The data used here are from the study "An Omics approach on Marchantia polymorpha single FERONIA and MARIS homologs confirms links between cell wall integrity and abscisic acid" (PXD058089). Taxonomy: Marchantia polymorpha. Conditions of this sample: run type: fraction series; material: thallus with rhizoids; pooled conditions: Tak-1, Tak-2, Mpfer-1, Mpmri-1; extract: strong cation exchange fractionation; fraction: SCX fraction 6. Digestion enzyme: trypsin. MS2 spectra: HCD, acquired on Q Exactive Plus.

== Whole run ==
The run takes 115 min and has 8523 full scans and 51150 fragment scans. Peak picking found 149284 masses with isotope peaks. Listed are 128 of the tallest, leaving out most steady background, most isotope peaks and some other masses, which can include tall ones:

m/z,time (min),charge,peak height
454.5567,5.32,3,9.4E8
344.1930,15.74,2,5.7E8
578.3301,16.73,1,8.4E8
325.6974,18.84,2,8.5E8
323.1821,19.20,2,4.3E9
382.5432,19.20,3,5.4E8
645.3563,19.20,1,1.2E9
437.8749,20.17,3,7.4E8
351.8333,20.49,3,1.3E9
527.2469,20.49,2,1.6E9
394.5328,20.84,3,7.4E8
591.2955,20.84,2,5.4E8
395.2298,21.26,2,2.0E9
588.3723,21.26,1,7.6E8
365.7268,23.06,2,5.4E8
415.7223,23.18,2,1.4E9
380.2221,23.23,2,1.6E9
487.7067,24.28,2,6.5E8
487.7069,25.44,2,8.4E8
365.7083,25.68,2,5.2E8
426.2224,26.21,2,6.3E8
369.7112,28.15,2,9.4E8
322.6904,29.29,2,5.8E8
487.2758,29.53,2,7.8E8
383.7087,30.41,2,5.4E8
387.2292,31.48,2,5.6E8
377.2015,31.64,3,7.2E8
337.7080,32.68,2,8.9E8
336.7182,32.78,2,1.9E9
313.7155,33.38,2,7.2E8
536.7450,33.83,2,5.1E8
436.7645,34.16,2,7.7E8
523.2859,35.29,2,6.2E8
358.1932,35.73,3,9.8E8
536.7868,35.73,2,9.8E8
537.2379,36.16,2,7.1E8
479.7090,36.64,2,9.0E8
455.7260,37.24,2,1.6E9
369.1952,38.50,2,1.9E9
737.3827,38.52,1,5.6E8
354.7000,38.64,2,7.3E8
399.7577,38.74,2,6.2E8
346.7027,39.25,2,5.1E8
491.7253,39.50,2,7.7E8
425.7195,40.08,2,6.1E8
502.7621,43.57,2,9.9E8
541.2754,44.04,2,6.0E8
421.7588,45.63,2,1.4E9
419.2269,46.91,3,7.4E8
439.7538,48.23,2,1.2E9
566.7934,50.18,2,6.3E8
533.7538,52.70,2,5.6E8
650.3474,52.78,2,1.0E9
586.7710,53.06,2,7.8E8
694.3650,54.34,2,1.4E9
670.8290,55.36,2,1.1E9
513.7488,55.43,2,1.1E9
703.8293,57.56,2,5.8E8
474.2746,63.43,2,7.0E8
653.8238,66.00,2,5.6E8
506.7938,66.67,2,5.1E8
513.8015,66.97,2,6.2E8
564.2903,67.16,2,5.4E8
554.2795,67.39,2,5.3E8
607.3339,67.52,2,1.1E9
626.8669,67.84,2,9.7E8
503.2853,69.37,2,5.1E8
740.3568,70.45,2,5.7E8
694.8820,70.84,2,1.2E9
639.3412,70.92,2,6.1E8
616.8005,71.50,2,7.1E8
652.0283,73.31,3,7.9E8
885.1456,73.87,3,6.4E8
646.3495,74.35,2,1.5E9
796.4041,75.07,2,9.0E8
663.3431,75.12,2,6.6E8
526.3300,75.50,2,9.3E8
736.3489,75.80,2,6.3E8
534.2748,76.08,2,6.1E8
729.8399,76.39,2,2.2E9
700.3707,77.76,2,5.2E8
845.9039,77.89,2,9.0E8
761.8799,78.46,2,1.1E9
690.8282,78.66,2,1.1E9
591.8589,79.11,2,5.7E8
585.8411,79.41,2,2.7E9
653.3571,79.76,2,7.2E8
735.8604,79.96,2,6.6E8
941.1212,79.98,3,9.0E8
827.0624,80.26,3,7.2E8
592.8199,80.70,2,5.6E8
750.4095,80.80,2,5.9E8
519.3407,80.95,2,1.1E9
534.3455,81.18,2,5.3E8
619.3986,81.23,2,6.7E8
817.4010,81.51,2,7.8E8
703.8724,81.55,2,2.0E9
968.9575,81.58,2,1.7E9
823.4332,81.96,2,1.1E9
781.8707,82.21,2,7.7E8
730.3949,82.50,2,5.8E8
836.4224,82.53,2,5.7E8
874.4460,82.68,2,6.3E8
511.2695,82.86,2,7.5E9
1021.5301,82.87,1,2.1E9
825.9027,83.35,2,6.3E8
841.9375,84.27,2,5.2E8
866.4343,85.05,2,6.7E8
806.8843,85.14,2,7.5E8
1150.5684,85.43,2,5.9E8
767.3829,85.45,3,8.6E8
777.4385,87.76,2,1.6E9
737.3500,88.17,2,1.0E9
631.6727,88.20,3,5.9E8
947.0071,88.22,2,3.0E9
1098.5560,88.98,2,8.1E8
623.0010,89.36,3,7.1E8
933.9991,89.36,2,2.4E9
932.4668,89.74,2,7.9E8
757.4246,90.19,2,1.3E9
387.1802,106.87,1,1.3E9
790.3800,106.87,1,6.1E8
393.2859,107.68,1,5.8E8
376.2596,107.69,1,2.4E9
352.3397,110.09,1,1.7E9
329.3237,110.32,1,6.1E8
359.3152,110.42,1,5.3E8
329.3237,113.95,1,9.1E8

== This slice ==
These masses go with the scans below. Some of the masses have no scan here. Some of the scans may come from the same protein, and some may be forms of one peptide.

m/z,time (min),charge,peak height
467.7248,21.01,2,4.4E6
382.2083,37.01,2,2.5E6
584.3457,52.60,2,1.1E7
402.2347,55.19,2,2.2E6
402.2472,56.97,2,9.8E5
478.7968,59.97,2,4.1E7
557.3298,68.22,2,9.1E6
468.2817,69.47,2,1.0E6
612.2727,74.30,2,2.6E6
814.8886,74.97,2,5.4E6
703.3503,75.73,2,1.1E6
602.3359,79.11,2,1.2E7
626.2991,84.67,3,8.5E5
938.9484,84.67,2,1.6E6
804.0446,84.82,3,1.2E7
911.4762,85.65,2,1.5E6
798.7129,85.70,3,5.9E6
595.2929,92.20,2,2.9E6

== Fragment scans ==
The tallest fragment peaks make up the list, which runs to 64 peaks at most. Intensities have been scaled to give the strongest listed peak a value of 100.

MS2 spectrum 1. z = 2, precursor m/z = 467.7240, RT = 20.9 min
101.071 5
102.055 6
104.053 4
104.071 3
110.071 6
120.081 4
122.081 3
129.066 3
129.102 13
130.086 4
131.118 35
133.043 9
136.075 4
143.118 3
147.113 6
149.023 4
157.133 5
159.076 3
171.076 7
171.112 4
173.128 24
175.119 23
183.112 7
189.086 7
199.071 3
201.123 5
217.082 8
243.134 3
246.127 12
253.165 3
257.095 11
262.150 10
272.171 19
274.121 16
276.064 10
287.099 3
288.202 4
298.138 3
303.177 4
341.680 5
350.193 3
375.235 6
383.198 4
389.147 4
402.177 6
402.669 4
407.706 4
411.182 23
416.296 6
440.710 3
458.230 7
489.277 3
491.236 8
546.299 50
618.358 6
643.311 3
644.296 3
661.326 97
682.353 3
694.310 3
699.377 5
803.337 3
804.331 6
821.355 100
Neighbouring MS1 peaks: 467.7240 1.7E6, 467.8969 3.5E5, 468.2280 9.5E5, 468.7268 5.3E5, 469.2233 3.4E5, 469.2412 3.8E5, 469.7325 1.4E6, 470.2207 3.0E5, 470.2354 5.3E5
Sequence: IC(+57.02)DGNISR, 99%
Protein: C-terminal of Roc (COR) domain-containing protein (Mp_4g13180, A0AAF6B9F7)
Fragment matches:
y7 821.355
y6 661.326
y5 546.299
int IS-CO 173.128
y1 175.119
y7^2 411.182
b2 274.121
a2 246.127
y2 262.150
int C(+57.02)D 276.064
Imm-C(cam) 133.043
int IS-H2O 183.112
y7-H2O^2 402.177
y3 375.235
y7-NH3 804.331
int IS 201.123
y7-NH3^2 402.669
b3 389.147
y4 489.277
int DGN 287.099
y6-NH3 644.296
y6-H2O 643.311

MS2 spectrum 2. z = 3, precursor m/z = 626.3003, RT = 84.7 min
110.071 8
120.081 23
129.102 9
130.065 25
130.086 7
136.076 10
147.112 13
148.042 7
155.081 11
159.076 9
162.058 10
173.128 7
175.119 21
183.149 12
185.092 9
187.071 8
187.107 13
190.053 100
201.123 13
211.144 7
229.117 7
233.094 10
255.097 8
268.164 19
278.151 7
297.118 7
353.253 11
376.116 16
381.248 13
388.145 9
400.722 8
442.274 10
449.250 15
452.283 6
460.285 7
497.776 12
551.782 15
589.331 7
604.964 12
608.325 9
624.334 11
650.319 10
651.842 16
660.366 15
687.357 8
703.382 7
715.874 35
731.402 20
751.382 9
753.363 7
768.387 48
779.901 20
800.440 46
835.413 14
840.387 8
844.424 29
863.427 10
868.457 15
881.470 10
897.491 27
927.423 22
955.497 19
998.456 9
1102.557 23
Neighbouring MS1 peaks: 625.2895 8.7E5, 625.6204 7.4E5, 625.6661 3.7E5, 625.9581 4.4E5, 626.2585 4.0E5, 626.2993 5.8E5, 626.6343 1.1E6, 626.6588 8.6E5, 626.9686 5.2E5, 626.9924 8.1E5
Sequence: (+42.01)-M(+15.99)EGAGASIFSHAAELATR, 99%
Protein: C-terminal of Roc (COR) domain-containing protein (Mp_4g13180, A0AAF6B9F7)
Fragment matches:
b1 190.053
y14^2 715.874
y17^2 844.424
Imm-F 120.081
y10 1102.557
y1 175.119
y16^2 779.901
y7 731.402
y9 955.497
b3 376.116
y12^2 651.842
y6 660.366
y8 868.457
y10^2 551.782
y17-H2O^2 835.413
int SI 201.123
precursor-CH4SO^3 604.964
a1 162.058
y4-H2O 442.274
y11^2 608.325
int AS 159.076
y15^2 751.382
y13^2 687.357
Imm-H 110.071
b2-CH4SO 255.097
int EG 187.071
int SI-CO 173.128
y4 460.285
y5 589.331

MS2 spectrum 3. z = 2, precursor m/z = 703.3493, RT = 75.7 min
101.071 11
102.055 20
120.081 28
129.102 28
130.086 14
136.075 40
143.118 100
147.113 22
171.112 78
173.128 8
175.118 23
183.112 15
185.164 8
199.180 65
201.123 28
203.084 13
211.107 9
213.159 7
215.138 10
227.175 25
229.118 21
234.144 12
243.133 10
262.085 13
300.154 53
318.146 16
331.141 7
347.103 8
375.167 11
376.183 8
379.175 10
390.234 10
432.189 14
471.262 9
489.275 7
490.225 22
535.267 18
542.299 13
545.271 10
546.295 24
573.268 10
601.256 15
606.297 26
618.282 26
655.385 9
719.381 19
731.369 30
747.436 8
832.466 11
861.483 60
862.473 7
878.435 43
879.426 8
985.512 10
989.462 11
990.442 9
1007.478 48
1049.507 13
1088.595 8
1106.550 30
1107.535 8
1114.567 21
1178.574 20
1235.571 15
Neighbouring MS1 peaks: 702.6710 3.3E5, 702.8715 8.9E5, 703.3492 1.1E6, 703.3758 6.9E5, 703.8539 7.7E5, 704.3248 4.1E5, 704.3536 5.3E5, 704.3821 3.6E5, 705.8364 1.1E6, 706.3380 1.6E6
Sequence: GIEVEFLQNNDK, 99%
Protein: a variant or close relative of C-terminal of Roc (COR) domain-containing protein (Mp_4g13180, A0AAF6B9F7)
Fragment matches:
a2 143.118
b2 171.112
b3 300.154
y8 1007.478
y7 878.435
y9 1106.550
y6 731.369
int EV-CO 201.123
Imm-F 120.081
y1-H2O 129.102
y5 618.282
y1 147.113
y4 490.225
int EV 229.118
Imm-E 102.055
y5-NH3 601.256
y1-NH3 130.086
y8-H2O 989.462
Imm-Q 101.071
int IE 243.133
int IE-CO 215.138
int EV-H2O 211.107
y8-NH3 990.442
y3 376.183
Likely also present: LIEGC(+57.02)LIAGVGM(+15.99)R, charge 2, m/z 702.87; its peaks: y1 175.118, b2 227.175, y3 379.175, y5 535.267, b5 573.268, y6 606.297, y7 719.381, y8 832.466

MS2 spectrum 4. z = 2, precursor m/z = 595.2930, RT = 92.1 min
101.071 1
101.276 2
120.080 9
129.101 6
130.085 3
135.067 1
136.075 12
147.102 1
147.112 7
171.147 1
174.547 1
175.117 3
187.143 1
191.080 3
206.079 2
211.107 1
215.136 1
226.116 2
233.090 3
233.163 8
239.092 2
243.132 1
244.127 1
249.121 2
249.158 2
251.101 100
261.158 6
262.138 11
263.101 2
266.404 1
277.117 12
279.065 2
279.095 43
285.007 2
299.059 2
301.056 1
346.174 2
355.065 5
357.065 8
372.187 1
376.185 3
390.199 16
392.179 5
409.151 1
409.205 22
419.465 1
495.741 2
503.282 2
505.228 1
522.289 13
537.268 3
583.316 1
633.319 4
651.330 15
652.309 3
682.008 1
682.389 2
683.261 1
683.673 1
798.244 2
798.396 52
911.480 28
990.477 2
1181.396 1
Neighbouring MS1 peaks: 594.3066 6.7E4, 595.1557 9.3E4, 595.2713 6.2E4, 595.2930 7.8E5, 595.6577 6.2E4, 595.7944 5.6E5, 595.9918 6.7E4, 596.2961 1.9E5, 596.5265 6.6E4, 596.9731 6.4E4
Sequence: DYIFEIFDK, 99%
Protein: C-terminal of Roc (COR) domain-containing protein (Mp_4g13180, A0AAF6B9F7)
Fragment matches:
a2 251.101
y6 798.396
b2 279.095
y7 911.480
y3 409.205
int IFE 390.199
y5 651.330
y4 522.289
int FE 277.117
Imm-Y 136.075
y2 262.138
Imm-F 120.080
int IF-CO 233.163
y1 147.112
int IF 261.158
y1-H2O 129.101
b3 392.179
y5-H2O 633.319
int IFD 376.185
int FEIF 537.268
y1-NH3 130.085
int IFEI 503.282
int FE-CO 249.121
int FD 263.101
int EI 243.132
int IFE-H2O 372.187
y2-H2O 244.127
int EIFD 505.228
int EI-CO 215.136

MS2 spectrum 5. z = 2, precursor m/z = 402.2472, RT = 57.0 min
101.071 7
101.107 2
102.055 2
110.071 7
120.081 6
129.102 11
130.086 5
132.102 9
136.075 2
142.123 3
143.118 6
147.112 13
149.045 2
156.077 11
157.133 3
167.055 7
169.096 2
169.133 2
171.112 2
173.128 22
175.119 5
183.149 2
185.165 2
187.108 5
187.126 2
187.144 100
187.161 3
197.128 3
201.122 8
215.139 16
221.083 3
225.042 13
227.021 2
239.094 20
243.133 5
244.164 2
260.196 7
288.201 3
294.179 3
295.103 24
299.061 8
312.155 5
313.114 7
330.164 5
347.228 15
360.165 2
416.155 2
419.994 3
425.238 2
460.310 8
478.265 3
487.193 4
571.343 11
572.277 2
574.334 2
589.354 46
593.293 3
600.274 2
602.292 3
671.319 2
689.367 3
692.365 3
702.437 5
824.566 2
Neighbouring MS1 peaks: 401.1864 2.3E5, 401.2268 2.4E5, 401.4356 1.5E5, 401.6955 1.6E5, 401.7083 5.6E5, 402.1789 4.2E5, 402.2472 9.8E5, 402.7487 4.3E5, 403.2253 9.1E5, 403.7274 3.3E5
Sequence: TIEISLK, 98%
Protein: C-terminal of Roc (COR) domain-containing protein (Mp_4g13180, A0AAF6B9F7)
Fragment matches:
a2 187.144
y5 589.354
int IS-CO 173.128
b2 215.139
y3 347.228
y1 147.112
y1-H2O 129.102
y5-H2O 571.343
int IS 201.122
y4 460.310
y2 260.196
int EIS-H2O 312.155
y6 702.437
int IE 243.133
int EIS 330.164
y1-NH3 130.086
b2-H2O 197.128
Imm-E 102.055
Imm-K 101.107

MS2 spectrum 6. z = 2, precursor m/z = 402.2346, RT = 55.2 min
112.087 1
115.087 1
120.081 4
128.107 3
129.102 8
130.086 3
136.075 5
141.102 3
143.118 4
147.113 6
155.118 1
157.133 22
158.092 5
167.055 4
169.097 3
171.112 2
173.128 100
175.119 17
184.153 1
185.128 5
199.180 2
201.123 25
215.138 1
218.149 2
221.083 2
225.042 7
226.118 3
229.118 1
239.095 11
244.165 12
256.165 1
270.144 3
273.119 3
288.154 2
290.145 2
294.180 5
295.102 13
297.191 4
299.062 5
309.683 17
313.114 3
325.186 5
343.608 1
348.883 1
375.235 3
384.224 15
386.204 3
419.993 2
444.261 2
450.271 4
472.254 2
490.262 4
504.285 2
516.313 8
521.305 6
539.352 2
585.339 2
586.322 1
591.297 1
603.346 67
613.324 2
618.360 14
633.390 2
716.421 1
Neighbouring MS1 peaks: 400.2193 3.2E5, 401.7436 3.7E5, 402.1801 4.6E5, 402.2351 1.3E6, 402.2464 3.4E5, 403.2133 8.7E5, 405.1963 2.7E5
Sequence: SLSILDR, 70%; none of these, 30%
Protein: a variant or close relative of C-terminal of Roc (COR) domain-containing protein (Mp_4g13180, A0AAF6B9F7), if the peptide is right
Fragment matches:
a2 173.128
y5 603.346
b2 201.123
y1 175.119
y4 516.313
y1-NH3 158.092
y2-NH3 273.119
b3-H2O 270.144
y3-NH3 386.204
y2 290.145
b3 288.154
y5-H2O 585.339
Imm-R-NH3 112.087
y5-NH3 586.322
int LD 229.118

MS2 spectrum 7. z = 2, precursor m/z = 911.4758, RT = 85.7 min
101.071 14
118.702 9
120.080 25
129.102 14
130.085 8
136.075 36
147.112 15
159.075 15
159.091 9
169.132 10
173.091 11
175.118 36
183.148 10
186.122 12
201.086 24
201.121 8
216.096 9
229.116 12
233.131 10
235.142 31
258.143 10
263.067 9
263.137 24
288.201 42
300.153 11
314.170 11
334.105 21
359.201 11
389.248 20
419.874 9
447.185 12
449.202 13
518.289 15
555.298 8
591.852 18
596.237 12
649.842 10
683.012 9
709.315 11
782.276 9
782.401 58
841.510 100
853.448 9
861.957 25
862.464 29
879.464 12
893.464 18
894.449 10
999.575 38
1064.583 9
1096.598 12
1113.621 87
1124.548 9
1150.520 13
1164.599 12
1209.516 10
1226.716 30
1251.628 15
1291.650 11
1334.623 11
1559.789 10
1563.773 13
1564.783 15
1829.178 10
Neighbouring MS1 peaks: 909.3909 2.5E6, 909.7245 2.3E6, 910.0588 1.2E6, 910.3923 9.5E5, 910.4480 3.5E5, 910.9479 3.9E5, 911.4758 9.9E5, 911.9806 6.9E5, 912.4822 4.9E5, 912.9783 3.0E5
Sequence: YVADM(+15.99)INSAPLLETLR, 99%
Protein: C-terminal of Roc (COR) domain-containing protein (Mp_4g13180, A0AAF6B9F7)
Fragment matches:
y7 841.510
y10 1113.621
y2 288.201
y9 999.575
y1 175.118
Imm-Y 136.075
a2 235.142
y11 1226.716
b2 263.137
int ADM(+15.99) 334.105
y3 389.248
int SA 159.075
y4 518.289
b4 449.202
int ADM(+15.99)I 447.185
b5 596.237
precursor-CH4SO^2 879.464
y10-NH3 1096.598
b6 709.315
y14 1559.789
int DM(+15.99) 263.067

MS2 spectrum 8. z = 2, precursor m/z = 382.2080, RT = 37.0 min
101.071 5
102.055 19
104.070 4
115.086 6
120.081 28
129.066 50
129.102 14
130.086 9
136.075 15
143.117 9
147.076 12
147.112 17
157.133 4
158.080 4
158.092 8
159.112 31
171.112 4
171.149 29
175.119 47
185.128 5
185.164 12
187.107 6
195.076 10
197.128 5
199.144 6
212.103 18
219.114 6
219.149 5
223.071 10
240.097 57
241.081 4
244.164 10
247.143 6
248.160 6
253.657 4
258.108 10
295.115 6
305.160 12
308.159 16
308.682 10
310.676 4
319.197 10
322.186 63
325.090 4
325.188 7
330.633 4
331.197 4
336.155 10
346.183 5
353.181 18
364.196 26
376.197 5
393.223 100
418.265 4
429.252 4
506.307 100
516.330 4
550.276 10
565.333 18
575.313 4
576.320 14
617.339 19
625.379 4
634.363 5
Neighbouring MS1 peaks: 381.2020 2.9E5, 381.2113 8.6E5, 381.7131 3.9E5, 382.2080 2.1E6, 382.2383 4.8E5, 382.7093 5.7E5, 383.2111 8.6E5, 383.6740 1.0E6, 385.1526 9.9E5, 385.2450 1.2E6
Sequence: EAGLAFR, 85%; none of these, 15%
Protein: C-terminal of Roc (COR) domain-containing protein (Mp_4g13180, A0AAF6B9F7)
Fragment matches:
y4 506.307
y3 393.223
y2 322.186
b3-H2O 240.097
int AG 129.066
y1 175.119
Imm-F 120.081
y6-NH3 617.339
a1 102.055
b4-H2O 353.181
y2-NH3 305.160
b3 258.108
int GL-CO 143.117
y1-NH3 158.092
int AF 219.114
int AG-CO 101.071
y6 634.363
y3-NH3 376.197
int LA 185.128
int GL 171.112
int LA-CO 157.133
y4^2 253.657

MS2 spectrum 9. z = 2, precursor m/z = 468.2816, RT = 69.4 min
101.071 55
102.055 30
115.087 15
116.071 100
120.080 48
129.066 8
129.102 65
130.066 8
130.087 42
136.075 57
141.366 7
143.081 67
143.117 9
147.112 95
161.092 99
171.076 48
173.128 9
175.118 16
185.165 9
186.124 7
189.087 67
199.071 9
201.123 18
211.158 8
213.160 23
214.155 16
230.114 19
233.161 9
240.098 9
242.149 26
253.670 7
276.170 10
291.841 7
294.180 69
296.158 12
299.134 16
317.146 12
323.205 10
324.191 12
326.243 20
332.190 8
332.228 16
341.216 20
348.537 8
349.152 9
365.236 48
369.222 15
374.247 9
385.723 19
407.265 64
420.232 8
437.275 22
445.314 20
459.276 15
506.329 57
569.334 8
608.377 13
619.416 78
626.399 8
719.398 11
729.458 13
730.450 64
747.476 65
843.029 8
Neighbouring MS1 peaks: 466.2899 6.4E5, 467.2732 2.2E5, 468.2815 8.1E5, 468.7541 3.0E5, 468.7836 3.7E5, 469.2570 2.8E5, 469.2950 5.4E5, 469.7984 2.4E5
Sequence: STQLVLFK, 99%
Protein: a variant or close relative of C-terminal of Roc (COR) domain-containing protein (Mp_4g13180, A0AAF6B9F7)
Fragment matches:
a2 161.092
y1 147.112
y5 619.416
y2 294.180
b2 189.087
y6 747.476
y1-H2O 129.102
y6-NH3 730.450
y3 407.265
y4 506.329
Imm-Q 101.071
Imm-F 120.080
b2-H2O 171.076
y1-NH3 130.087
int QL 242.149
int LV 213.160
int QLV 341.216
int LVL 326.243
int TQ 230.114
b3-H2O 299.134
int QL-CO 214.155
precursor-H2O^2 459.276
b3 317.146
y2-H2O 276.170
int LV-CO 185.165
y4^2 253.670

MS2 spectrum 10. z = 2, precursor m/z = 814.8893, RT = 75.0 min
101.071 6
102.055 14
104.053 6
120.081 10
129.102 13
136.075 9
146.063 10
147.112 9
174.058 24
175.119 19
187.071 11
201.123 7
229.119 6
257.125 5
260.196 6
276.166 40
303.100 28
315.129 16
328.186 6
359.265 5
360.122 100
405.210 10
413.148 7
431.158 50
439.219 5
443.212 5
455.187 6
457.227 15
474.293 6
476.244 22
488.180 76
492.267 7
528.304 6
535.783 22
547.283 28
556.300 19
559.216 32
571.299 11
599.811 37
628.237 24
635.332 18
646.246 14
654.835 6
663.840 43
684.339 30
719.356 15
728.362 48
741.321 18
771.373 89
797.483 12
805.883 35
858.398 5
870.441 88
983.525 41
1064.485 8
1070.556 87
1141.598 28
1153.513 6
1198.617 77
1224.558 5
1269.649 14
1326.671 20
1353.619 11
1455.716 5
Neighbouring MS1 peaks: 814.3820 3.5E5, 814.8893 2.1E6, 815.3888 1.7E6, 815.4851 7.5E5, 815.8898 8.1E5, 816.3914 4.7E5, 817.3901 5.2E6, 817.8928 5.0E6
Sequence: (+42.01)-MEGAGASIVSHAAETR, 99%
Protein: a variant or close relative of C-terminal of Roc (COR) domain-containing protein (Mp_4g13180, A0AAF6B9F7)
Fragment matches:
b3 360.122
y7 771.373
y8 870.441
y10 1070.556
y12 1198.617
b5 488.180
b4 431.158
y15^2 728.362
y14^2 663.840
y9 983.525
y2 276.166
y12^2 599.811
precursor-H2O^2 805.883
b6 559.216
y6 684.339
b2 303.100
y5 547.283
y11 1141.598
b7-H2O 628.237
b1 174.058
y4 476.244
y10^2 535.783
y14 1326.671
y1 175.119
b8-H2O 741.321
y13^2 635.332
int EGAG 315.129
y15-H2O^2 719.356
Imm-E 102.055
b7 646.246
y13 1269.649
y11^2 571.299
b14 1353.619
int EG 187.071
a1 146.063
y3 405.210
b11-H2O 1064.485
int SI 201.123
y9^2 492.267
b4-H2O 413.148
Imm-M 104.053
y14-H2O^2 654.835
b9 858.398
b13 1224.558
int GAGA 257.125
y15 1455.716

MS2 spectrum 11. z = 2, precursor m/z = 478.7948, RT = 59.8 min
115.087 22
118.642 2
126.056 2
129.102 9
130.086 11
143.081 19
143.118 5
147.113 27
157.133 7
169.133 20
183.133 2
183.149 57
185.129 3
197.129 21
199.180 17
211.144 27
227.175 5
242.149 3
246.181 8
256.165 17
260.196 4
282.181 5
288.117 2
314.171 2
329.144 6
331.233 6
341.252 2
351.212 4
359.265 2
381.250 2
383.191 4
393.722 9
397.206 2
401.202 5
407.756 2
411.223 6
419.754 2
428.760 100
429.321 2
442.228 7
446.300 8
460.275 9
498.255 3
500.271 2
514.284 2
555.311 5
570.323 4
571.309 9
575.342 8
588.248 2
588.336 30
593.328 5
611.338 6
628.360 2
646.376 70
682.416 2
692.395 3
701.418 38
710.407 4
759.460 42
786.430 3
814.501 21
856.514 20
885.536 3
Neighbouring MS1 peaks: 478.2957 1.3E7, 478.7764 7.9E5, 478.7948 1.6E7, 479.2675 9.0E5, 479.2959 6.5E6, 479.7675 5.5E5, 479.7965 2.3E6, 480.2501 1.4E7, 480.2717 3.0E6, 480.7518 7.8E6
Sequence: AALIQEALK, 99%
Protein: C-terminal of Roc (COR) domain-containing protein (Mp_4g13180, A0AAF6B9F7)
Fragment matches:
y6 701.418
y5 588.336
y1 147.113
a2 115.087
y7 814.501
b2 143.081
b3 256.165
y1-NH3 130.086
y5-NH3 571.309
y1-H2O 129.102
y4 460.275
int IQEA 442.228
y3 331.233
int QEA 329.144
y5-H2O 570.323
y2 260.196
y6^2 351.212
y8 885.536
y7^2 407.756
int EAL 314.171
Likely also present: VPIAESLVK, charge 2, m/z 478.29; its peaks: b2 197.129, y2 246.181, y3 359.265, b4 381.250, y4 446.300, y5 575.342, y6 646.376, b7 710.407, y7 759.460, y8 856.514

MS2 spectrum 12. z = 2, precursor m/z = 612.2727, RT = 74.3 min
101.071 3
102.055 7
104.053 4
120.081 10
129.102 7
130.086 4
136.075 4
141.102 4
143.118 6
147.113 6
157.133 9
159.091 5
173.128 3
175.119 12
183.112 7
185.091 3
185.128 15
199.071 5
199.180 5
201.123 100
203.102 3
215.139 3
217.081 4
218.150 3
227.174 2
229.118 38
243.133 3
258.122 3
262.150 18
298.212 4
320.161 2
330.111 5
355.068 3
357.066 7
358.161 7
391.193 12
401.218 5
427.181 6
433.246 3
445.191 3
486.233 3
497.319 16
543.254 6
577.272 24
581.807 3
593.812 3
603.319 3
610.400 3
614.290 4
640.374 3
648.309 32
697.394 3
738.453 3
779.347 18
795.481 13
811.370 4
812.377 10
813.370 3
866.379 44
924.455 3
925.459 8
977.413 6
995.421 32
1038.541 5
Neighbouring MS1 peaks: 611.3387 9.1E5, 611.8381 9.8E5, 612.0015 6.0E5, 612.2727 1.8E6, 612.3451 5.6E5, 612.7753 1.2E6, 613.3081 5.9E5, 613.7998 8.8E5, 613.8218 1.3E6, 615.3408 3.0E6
Sequence: DLESMAWESR, 99%
Protein: C-terminal of Roc (COR) domain-containing protein (Mp_4g13180, A0AAF6B9F7)
Fragment matches:
a2 201.123
y7 866.379
b2 229.118
y8 995.421
y5 648.309
y4 577.272
y2 262.150
y6 779.347
y3 391.193
y1 175.119
b3 358.161
Imm-E 102.055
y8-H2O 977.413
b4-H2O 427.181
Imm-W 159.091
int ES-H2O 199.071
int ES 217.081
Imm-M 104.053
int LE 243.133
int LE-CO 215.139
int AW 258.122
b4 445.191

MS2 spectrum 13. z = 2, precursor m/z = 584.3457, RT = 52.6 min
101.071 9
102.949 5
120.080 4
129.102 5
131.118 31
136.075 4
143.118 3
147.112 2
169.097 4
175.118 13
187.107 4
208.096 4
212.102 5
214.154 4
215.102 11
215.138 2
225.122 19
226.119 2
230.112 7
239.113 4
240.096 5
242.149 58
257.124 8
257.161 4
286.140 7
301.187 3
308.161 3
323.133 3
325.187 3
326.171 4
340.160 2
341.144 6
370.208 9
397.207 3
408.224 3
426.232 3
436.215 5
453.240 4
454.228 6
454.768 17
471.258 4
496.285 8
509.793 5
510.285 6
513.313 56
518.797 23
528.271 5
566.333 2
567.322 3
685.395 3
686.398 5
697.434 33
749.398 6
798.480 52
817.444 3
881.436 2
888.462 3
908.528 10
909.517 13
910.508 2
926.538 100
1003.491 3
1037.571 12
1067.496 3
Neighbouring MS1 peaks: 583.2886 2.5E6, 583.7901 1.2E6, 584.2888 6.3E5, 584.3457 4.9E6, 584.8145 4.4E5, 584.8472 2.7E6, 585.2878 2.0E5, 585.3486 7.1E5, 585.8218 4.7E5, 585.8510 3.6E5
Sequence: IQQTLAPQLR, 65%; IQQTIAPQLR, 35%
Protein: C-terminal of Roc (COR) domain-containing protein (Mp_4g13180, A0AAF6B9F7)
Fragment matches (top candidate):
y8 926.538
b2 242.149
y4 513.313
y7 798.480
y6 697.434
y9-H2O^2 518.797
b2-NH3 225.122
y8-H2O^2 454.768
y8-NH3 909.517
y1 175.118
y9-NH3 1037.571
y8-H2O 908.528
b3 370.208
Imm-Q 101.071
int QQ 257.124
y4-NH3 496.285
int QT 230.112
b4-NH3 454.228
int QT-H2O 212.102
b4-H2O 453.240
b4 471.258
a2 214.154
int AP 169.097
b5-H2O 566.333
int PQ 226.119
int TL 215.138

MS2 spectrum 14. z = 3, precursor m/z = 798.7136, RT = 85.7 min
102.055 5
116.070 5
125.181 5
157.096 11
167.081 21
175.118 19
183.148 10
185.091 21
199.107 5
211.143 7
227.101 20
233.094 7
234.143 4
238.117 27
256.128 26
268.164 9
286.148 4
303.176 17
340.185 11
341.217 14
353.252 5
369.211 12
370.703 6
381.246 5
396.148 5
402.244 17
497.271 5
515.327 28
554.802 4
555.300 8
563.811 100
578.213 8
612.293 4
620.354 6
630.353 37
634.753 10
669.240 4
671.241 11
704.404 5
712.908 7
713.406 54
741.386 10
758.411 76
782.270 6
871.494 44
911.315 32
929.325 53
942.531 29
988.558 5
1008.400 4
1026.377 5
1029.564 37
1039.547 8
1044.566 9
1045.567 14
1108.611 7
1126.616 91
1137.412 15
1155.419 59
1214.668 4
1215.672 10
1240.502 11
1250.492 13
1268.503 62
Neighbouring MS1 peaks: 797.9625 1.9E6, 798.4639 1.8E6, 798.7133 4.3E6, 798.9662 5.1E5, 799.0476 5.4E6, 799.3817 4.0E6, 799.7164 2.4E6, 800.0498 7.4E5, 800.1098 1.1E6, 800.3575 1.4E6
Sequence: EMDSAHEEPELPSAIQDLVQR, 99%
Protein: C-terminal of Roc (COR) domain-containing protein (Mp_4g13180, A0AAF6B9F7)
Fragment matches:
y10^2 563.811
y10 1126.616
y6 758.411
b11 1268.503
b10 1155.419
b8 929.325
y7 871.494
y5 630.353
y9 1029.564
b8-H2O 911.315
y8 942.531
y4 515.327
int PSA-H2O 238.117
int PSA 256.128
int PS 185.091
int PS-H2O 167.081
int EP 227.101
y1 175.118
y2 303.176
y3 402.244
b10-H2O 1137.412
int LVQ 341.217
b11-H2O 1250.492
int LPSA 369.211
int PEL 340.185
a11 1240.502
int PS-CO 157.096
b6 671.241
y6-NH3 741.386
b11^2 634.753
int LP-CO 183.148
y10-NH3^2 555.300
b10^2 578.213
y10-H2O 1108.611
a2 233.094
int LP 211.143
b7-H2O 782.270
y6-H2O^2 370.703
y11^2 620.354
b9 1026.377
a1 102.055
int PSAIQ 497.271
int EP-CO 199.107
int HEE 396.148
int PSAIQD 612.293
y2-NH3 286.148
y10-H2O^2 554.802
Likely also present: VAPLGLGGGLGGLGIESK, charge 2, m/z 797.96; its peaks: y2 234.143, b3 268.164, b4 381.246, y12 1044.566, y14 1214.668

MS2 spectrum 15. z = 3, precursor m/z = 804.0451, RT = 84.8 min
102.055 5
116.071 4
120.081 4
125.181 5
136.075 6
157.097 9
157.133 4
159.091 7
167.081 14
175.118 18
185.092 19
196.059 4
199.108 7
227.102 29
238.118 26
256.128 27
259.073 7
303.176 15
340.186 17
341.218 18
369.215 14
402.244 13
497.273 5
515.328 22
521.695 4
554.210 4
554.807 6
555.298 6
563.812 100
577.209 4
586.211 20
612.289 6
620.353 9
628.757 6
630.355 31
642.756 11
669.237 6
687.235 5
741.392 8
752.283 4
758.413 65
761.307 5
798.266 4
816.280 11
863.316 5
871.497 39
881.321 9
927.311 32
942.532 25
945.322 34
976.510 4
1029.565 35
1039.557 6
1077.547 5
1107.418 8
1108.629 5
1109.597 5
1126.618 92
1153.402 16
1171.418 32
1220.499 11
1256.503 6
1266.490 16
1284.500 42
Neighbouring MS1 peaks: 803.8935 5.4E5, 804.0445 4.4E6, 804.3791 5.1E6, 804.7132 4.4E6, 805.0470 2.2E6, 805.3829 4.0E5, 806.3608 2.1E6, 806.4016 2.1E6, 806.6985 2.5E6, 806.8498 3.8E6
Relative to scan 14, this peptide measures about 15.99 Da heavier. Recurring here: that scan's y5, y6, y7, y8, y9, y10, y10^2 and y11^2. Moved by the same mass, divided by the ion's charge: scan 14's b6 to 687.235, b8 to 945.322, b10 to 1171.418, b10^2 to 586.211, b11 to 1284.500.
Sequence: EM(+15.99)DSAHEEPELPSAIQDLVQR, 99%
Protein: C-terminal of Roc (COR) domain-containing protein (Mp_4g13180, A0AAF6B9F7)
Fragment matches:
y10^2 563.812
y10 1126.618
y6 758.413
b11 1284.500
y7 871.497
y9 1029.565
b8 945.322
b10 1171.418
b8-H2O 927.311
y5 630.355
int EP 227.102
int PSA 256.128
int PSA-H2O 238.118
y8 942.532
y4 515.328
b10^2 586.211
int PS 185.092
y1 175.118
int LVQ 341.218
int PEL 340.186
b11-H2O 1266.490
b10-H2O 1153.402
y2 303.176
int PS-H2O 167.081
int LPSA 369.215
y3 402.244
b7 816.280
b11-CH4SO 1220.499
b11^2 642.756
b8-CH4SO 881.321
int PS-CO 157.097
y11^2 620.353
y6-NH3 741.392
b10-CH4SO 1107.418
int EP-CO 199.108
b2-H2O 259.073
y10-H2O^2 554.807
y10-NH3^2 555.298
a11 1256.503
y10-NH3 1109.597
int PSAIQ 497.273
a1 102.055
b6 687.235
b14-H2O^2 761.307
b9^2 521.695
b7-H2O 798.266
b10-H2O^2 577.209
b7-CH4SO 752.283

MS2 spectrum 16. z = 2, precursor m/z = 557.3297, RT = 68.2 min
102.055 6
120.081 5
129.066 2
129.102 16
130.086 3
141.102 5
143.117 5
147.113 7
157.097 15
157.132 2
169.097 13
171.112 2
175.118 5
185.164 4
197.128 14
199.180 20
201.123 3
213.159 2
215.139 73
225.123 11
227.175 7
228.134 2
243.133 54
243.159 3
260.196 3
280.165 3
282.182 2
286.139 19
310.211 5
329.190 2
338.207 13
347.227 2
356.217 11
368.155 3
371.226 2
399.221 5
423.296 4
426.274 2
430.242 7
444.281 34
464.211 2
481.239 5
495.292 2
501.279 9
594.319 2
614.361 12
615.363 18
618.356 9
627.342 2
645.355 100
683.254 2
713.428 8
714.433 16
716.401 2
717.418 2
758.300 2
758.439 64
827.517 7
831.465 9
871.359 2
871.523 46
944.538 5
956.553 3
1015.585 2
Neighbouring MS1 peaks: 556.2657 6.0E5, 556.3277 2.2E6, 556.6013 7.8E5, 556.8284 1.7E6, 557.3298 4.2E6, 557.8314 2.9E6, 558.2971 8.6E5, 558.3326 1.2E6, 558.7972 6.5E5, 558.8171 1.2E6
Sequence: ELLISNPSLK, 75%; EILISNPSLK, 20%
Protein: C-terminal of Roc (COR) domain-containing protein (Mp_4g13180, A0AAF6B9F7)
Fragment matches (top candidate):
y6 645.355
a2 215.139
y7 758.439
b2 243.133
y8 871.523
y4 444.281
int LL-CO 199.180
y1-H2O 129.102
b3-H2O 338.207
b3 356.217
b2-H2O 225.123
int LL 227.175
y1 147.113
a1 102.055
y1-NH3 130.086
int IS 201.123
y2 260.196
y4-H2O 426.274
y6-H2O 627.342
y3 347.227

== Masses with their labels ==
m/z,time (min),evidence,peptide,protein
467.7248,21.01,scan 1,IC(+57.02)DGNISR,C-terminal of Roc (COR) domain-containing protein (A0AAF6B9F7)
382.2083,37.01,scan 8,EAGLAFR,C-terminal of Roc (COR) domain-containing protein (A0AAF6B9F7)
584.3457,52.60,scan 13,IQQTLAPQLR (I or L uncertain),C-terminal of Roc (COR) domain-containing protein (A0AAF6B9F7)
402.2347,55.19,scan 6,SLSILDR (uncertain),"a variant or close relative of C-terminal of Roc (COR) domain-containing protein (A0AAF6B9F7), if the peptide is right"
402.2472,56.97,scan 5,TIEISLK,C-terminal of Roc (COR) domain-containing protein (A0AAF6B9F7)
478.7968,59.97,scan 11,AALIQEALK,C-terminal of Roc (COR) domain-containing protein (A0AAF6B9F7)
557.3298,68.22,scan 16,ELLISNPSLK (I or L uncertain),C-terminal of Roc (COR) domain-containing protein (A0AAF6B9F7)
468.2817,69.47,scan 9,STQLVLFK,a variant or close relative of C-terminal of Roc (COR) domain-containing protein (A0AAF6B9F7)
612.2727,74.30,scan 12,DLESMAWESR,C-terminal of Roc (COR) domain-containing protein (A0AAF6B9F7)
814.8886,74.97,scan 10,(+42.01)-MEGAGASIVSHAAETR,a variant or close relative of C-terminal of Roc (COR) domain-containing protein (A0AAF6B9F7)
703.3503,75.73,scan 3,GIEVEFLQNNDK,a variant or close relative of C-terminal of Roc (COR) domain-containing protein (A0AAF6B9F7)
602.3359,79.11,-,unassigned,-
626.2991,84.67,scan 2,(+42.01)-M(+15.99)EGAGASIFSHAAELATR,C-terminal of Roc (COR) domain-containing protein (A0AAF6B9F7)
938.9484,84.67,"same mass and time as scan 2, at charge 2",(+42.01)-M(+15.99)EGAGASIFSHAAELATR,C-terminal of Roc (COR) domain-containing protein (A0AAF6B9F7)
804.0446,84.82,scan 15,EM(+15.99)DSAHEEPELPSAIQDLVQR,C-terminal of Roc (COR) domain-containing protein (A0AAF6B9F7)
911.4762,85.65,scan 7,YVADM(+15.99)INSAPLLETLR,C-terminal of Roc (COR) domain-containing protein (A0AAF6B9F7)
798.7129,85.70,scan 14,EMDSAHEEPELPSAIQDLVQR,C-terminal of Roc (COR) domain-containing protein (A0AAF6B9F7)
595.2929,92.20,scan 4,DYIFEIFDK,C-terminal of Roc (COR) domain-containing protein (A0AAF6B9F7)

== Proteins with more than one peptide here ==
- Scans 1, 2, 3, 4, 5, 7, 8, 9, 10, 11, 12, 13, 14, 15 and 16: 14 peptides of C-terminal of Roc (COR) domain-containing protein (Mp_4g13180, A0AAF6B9F7) or of its close relatives. Scan 6 may belong here too.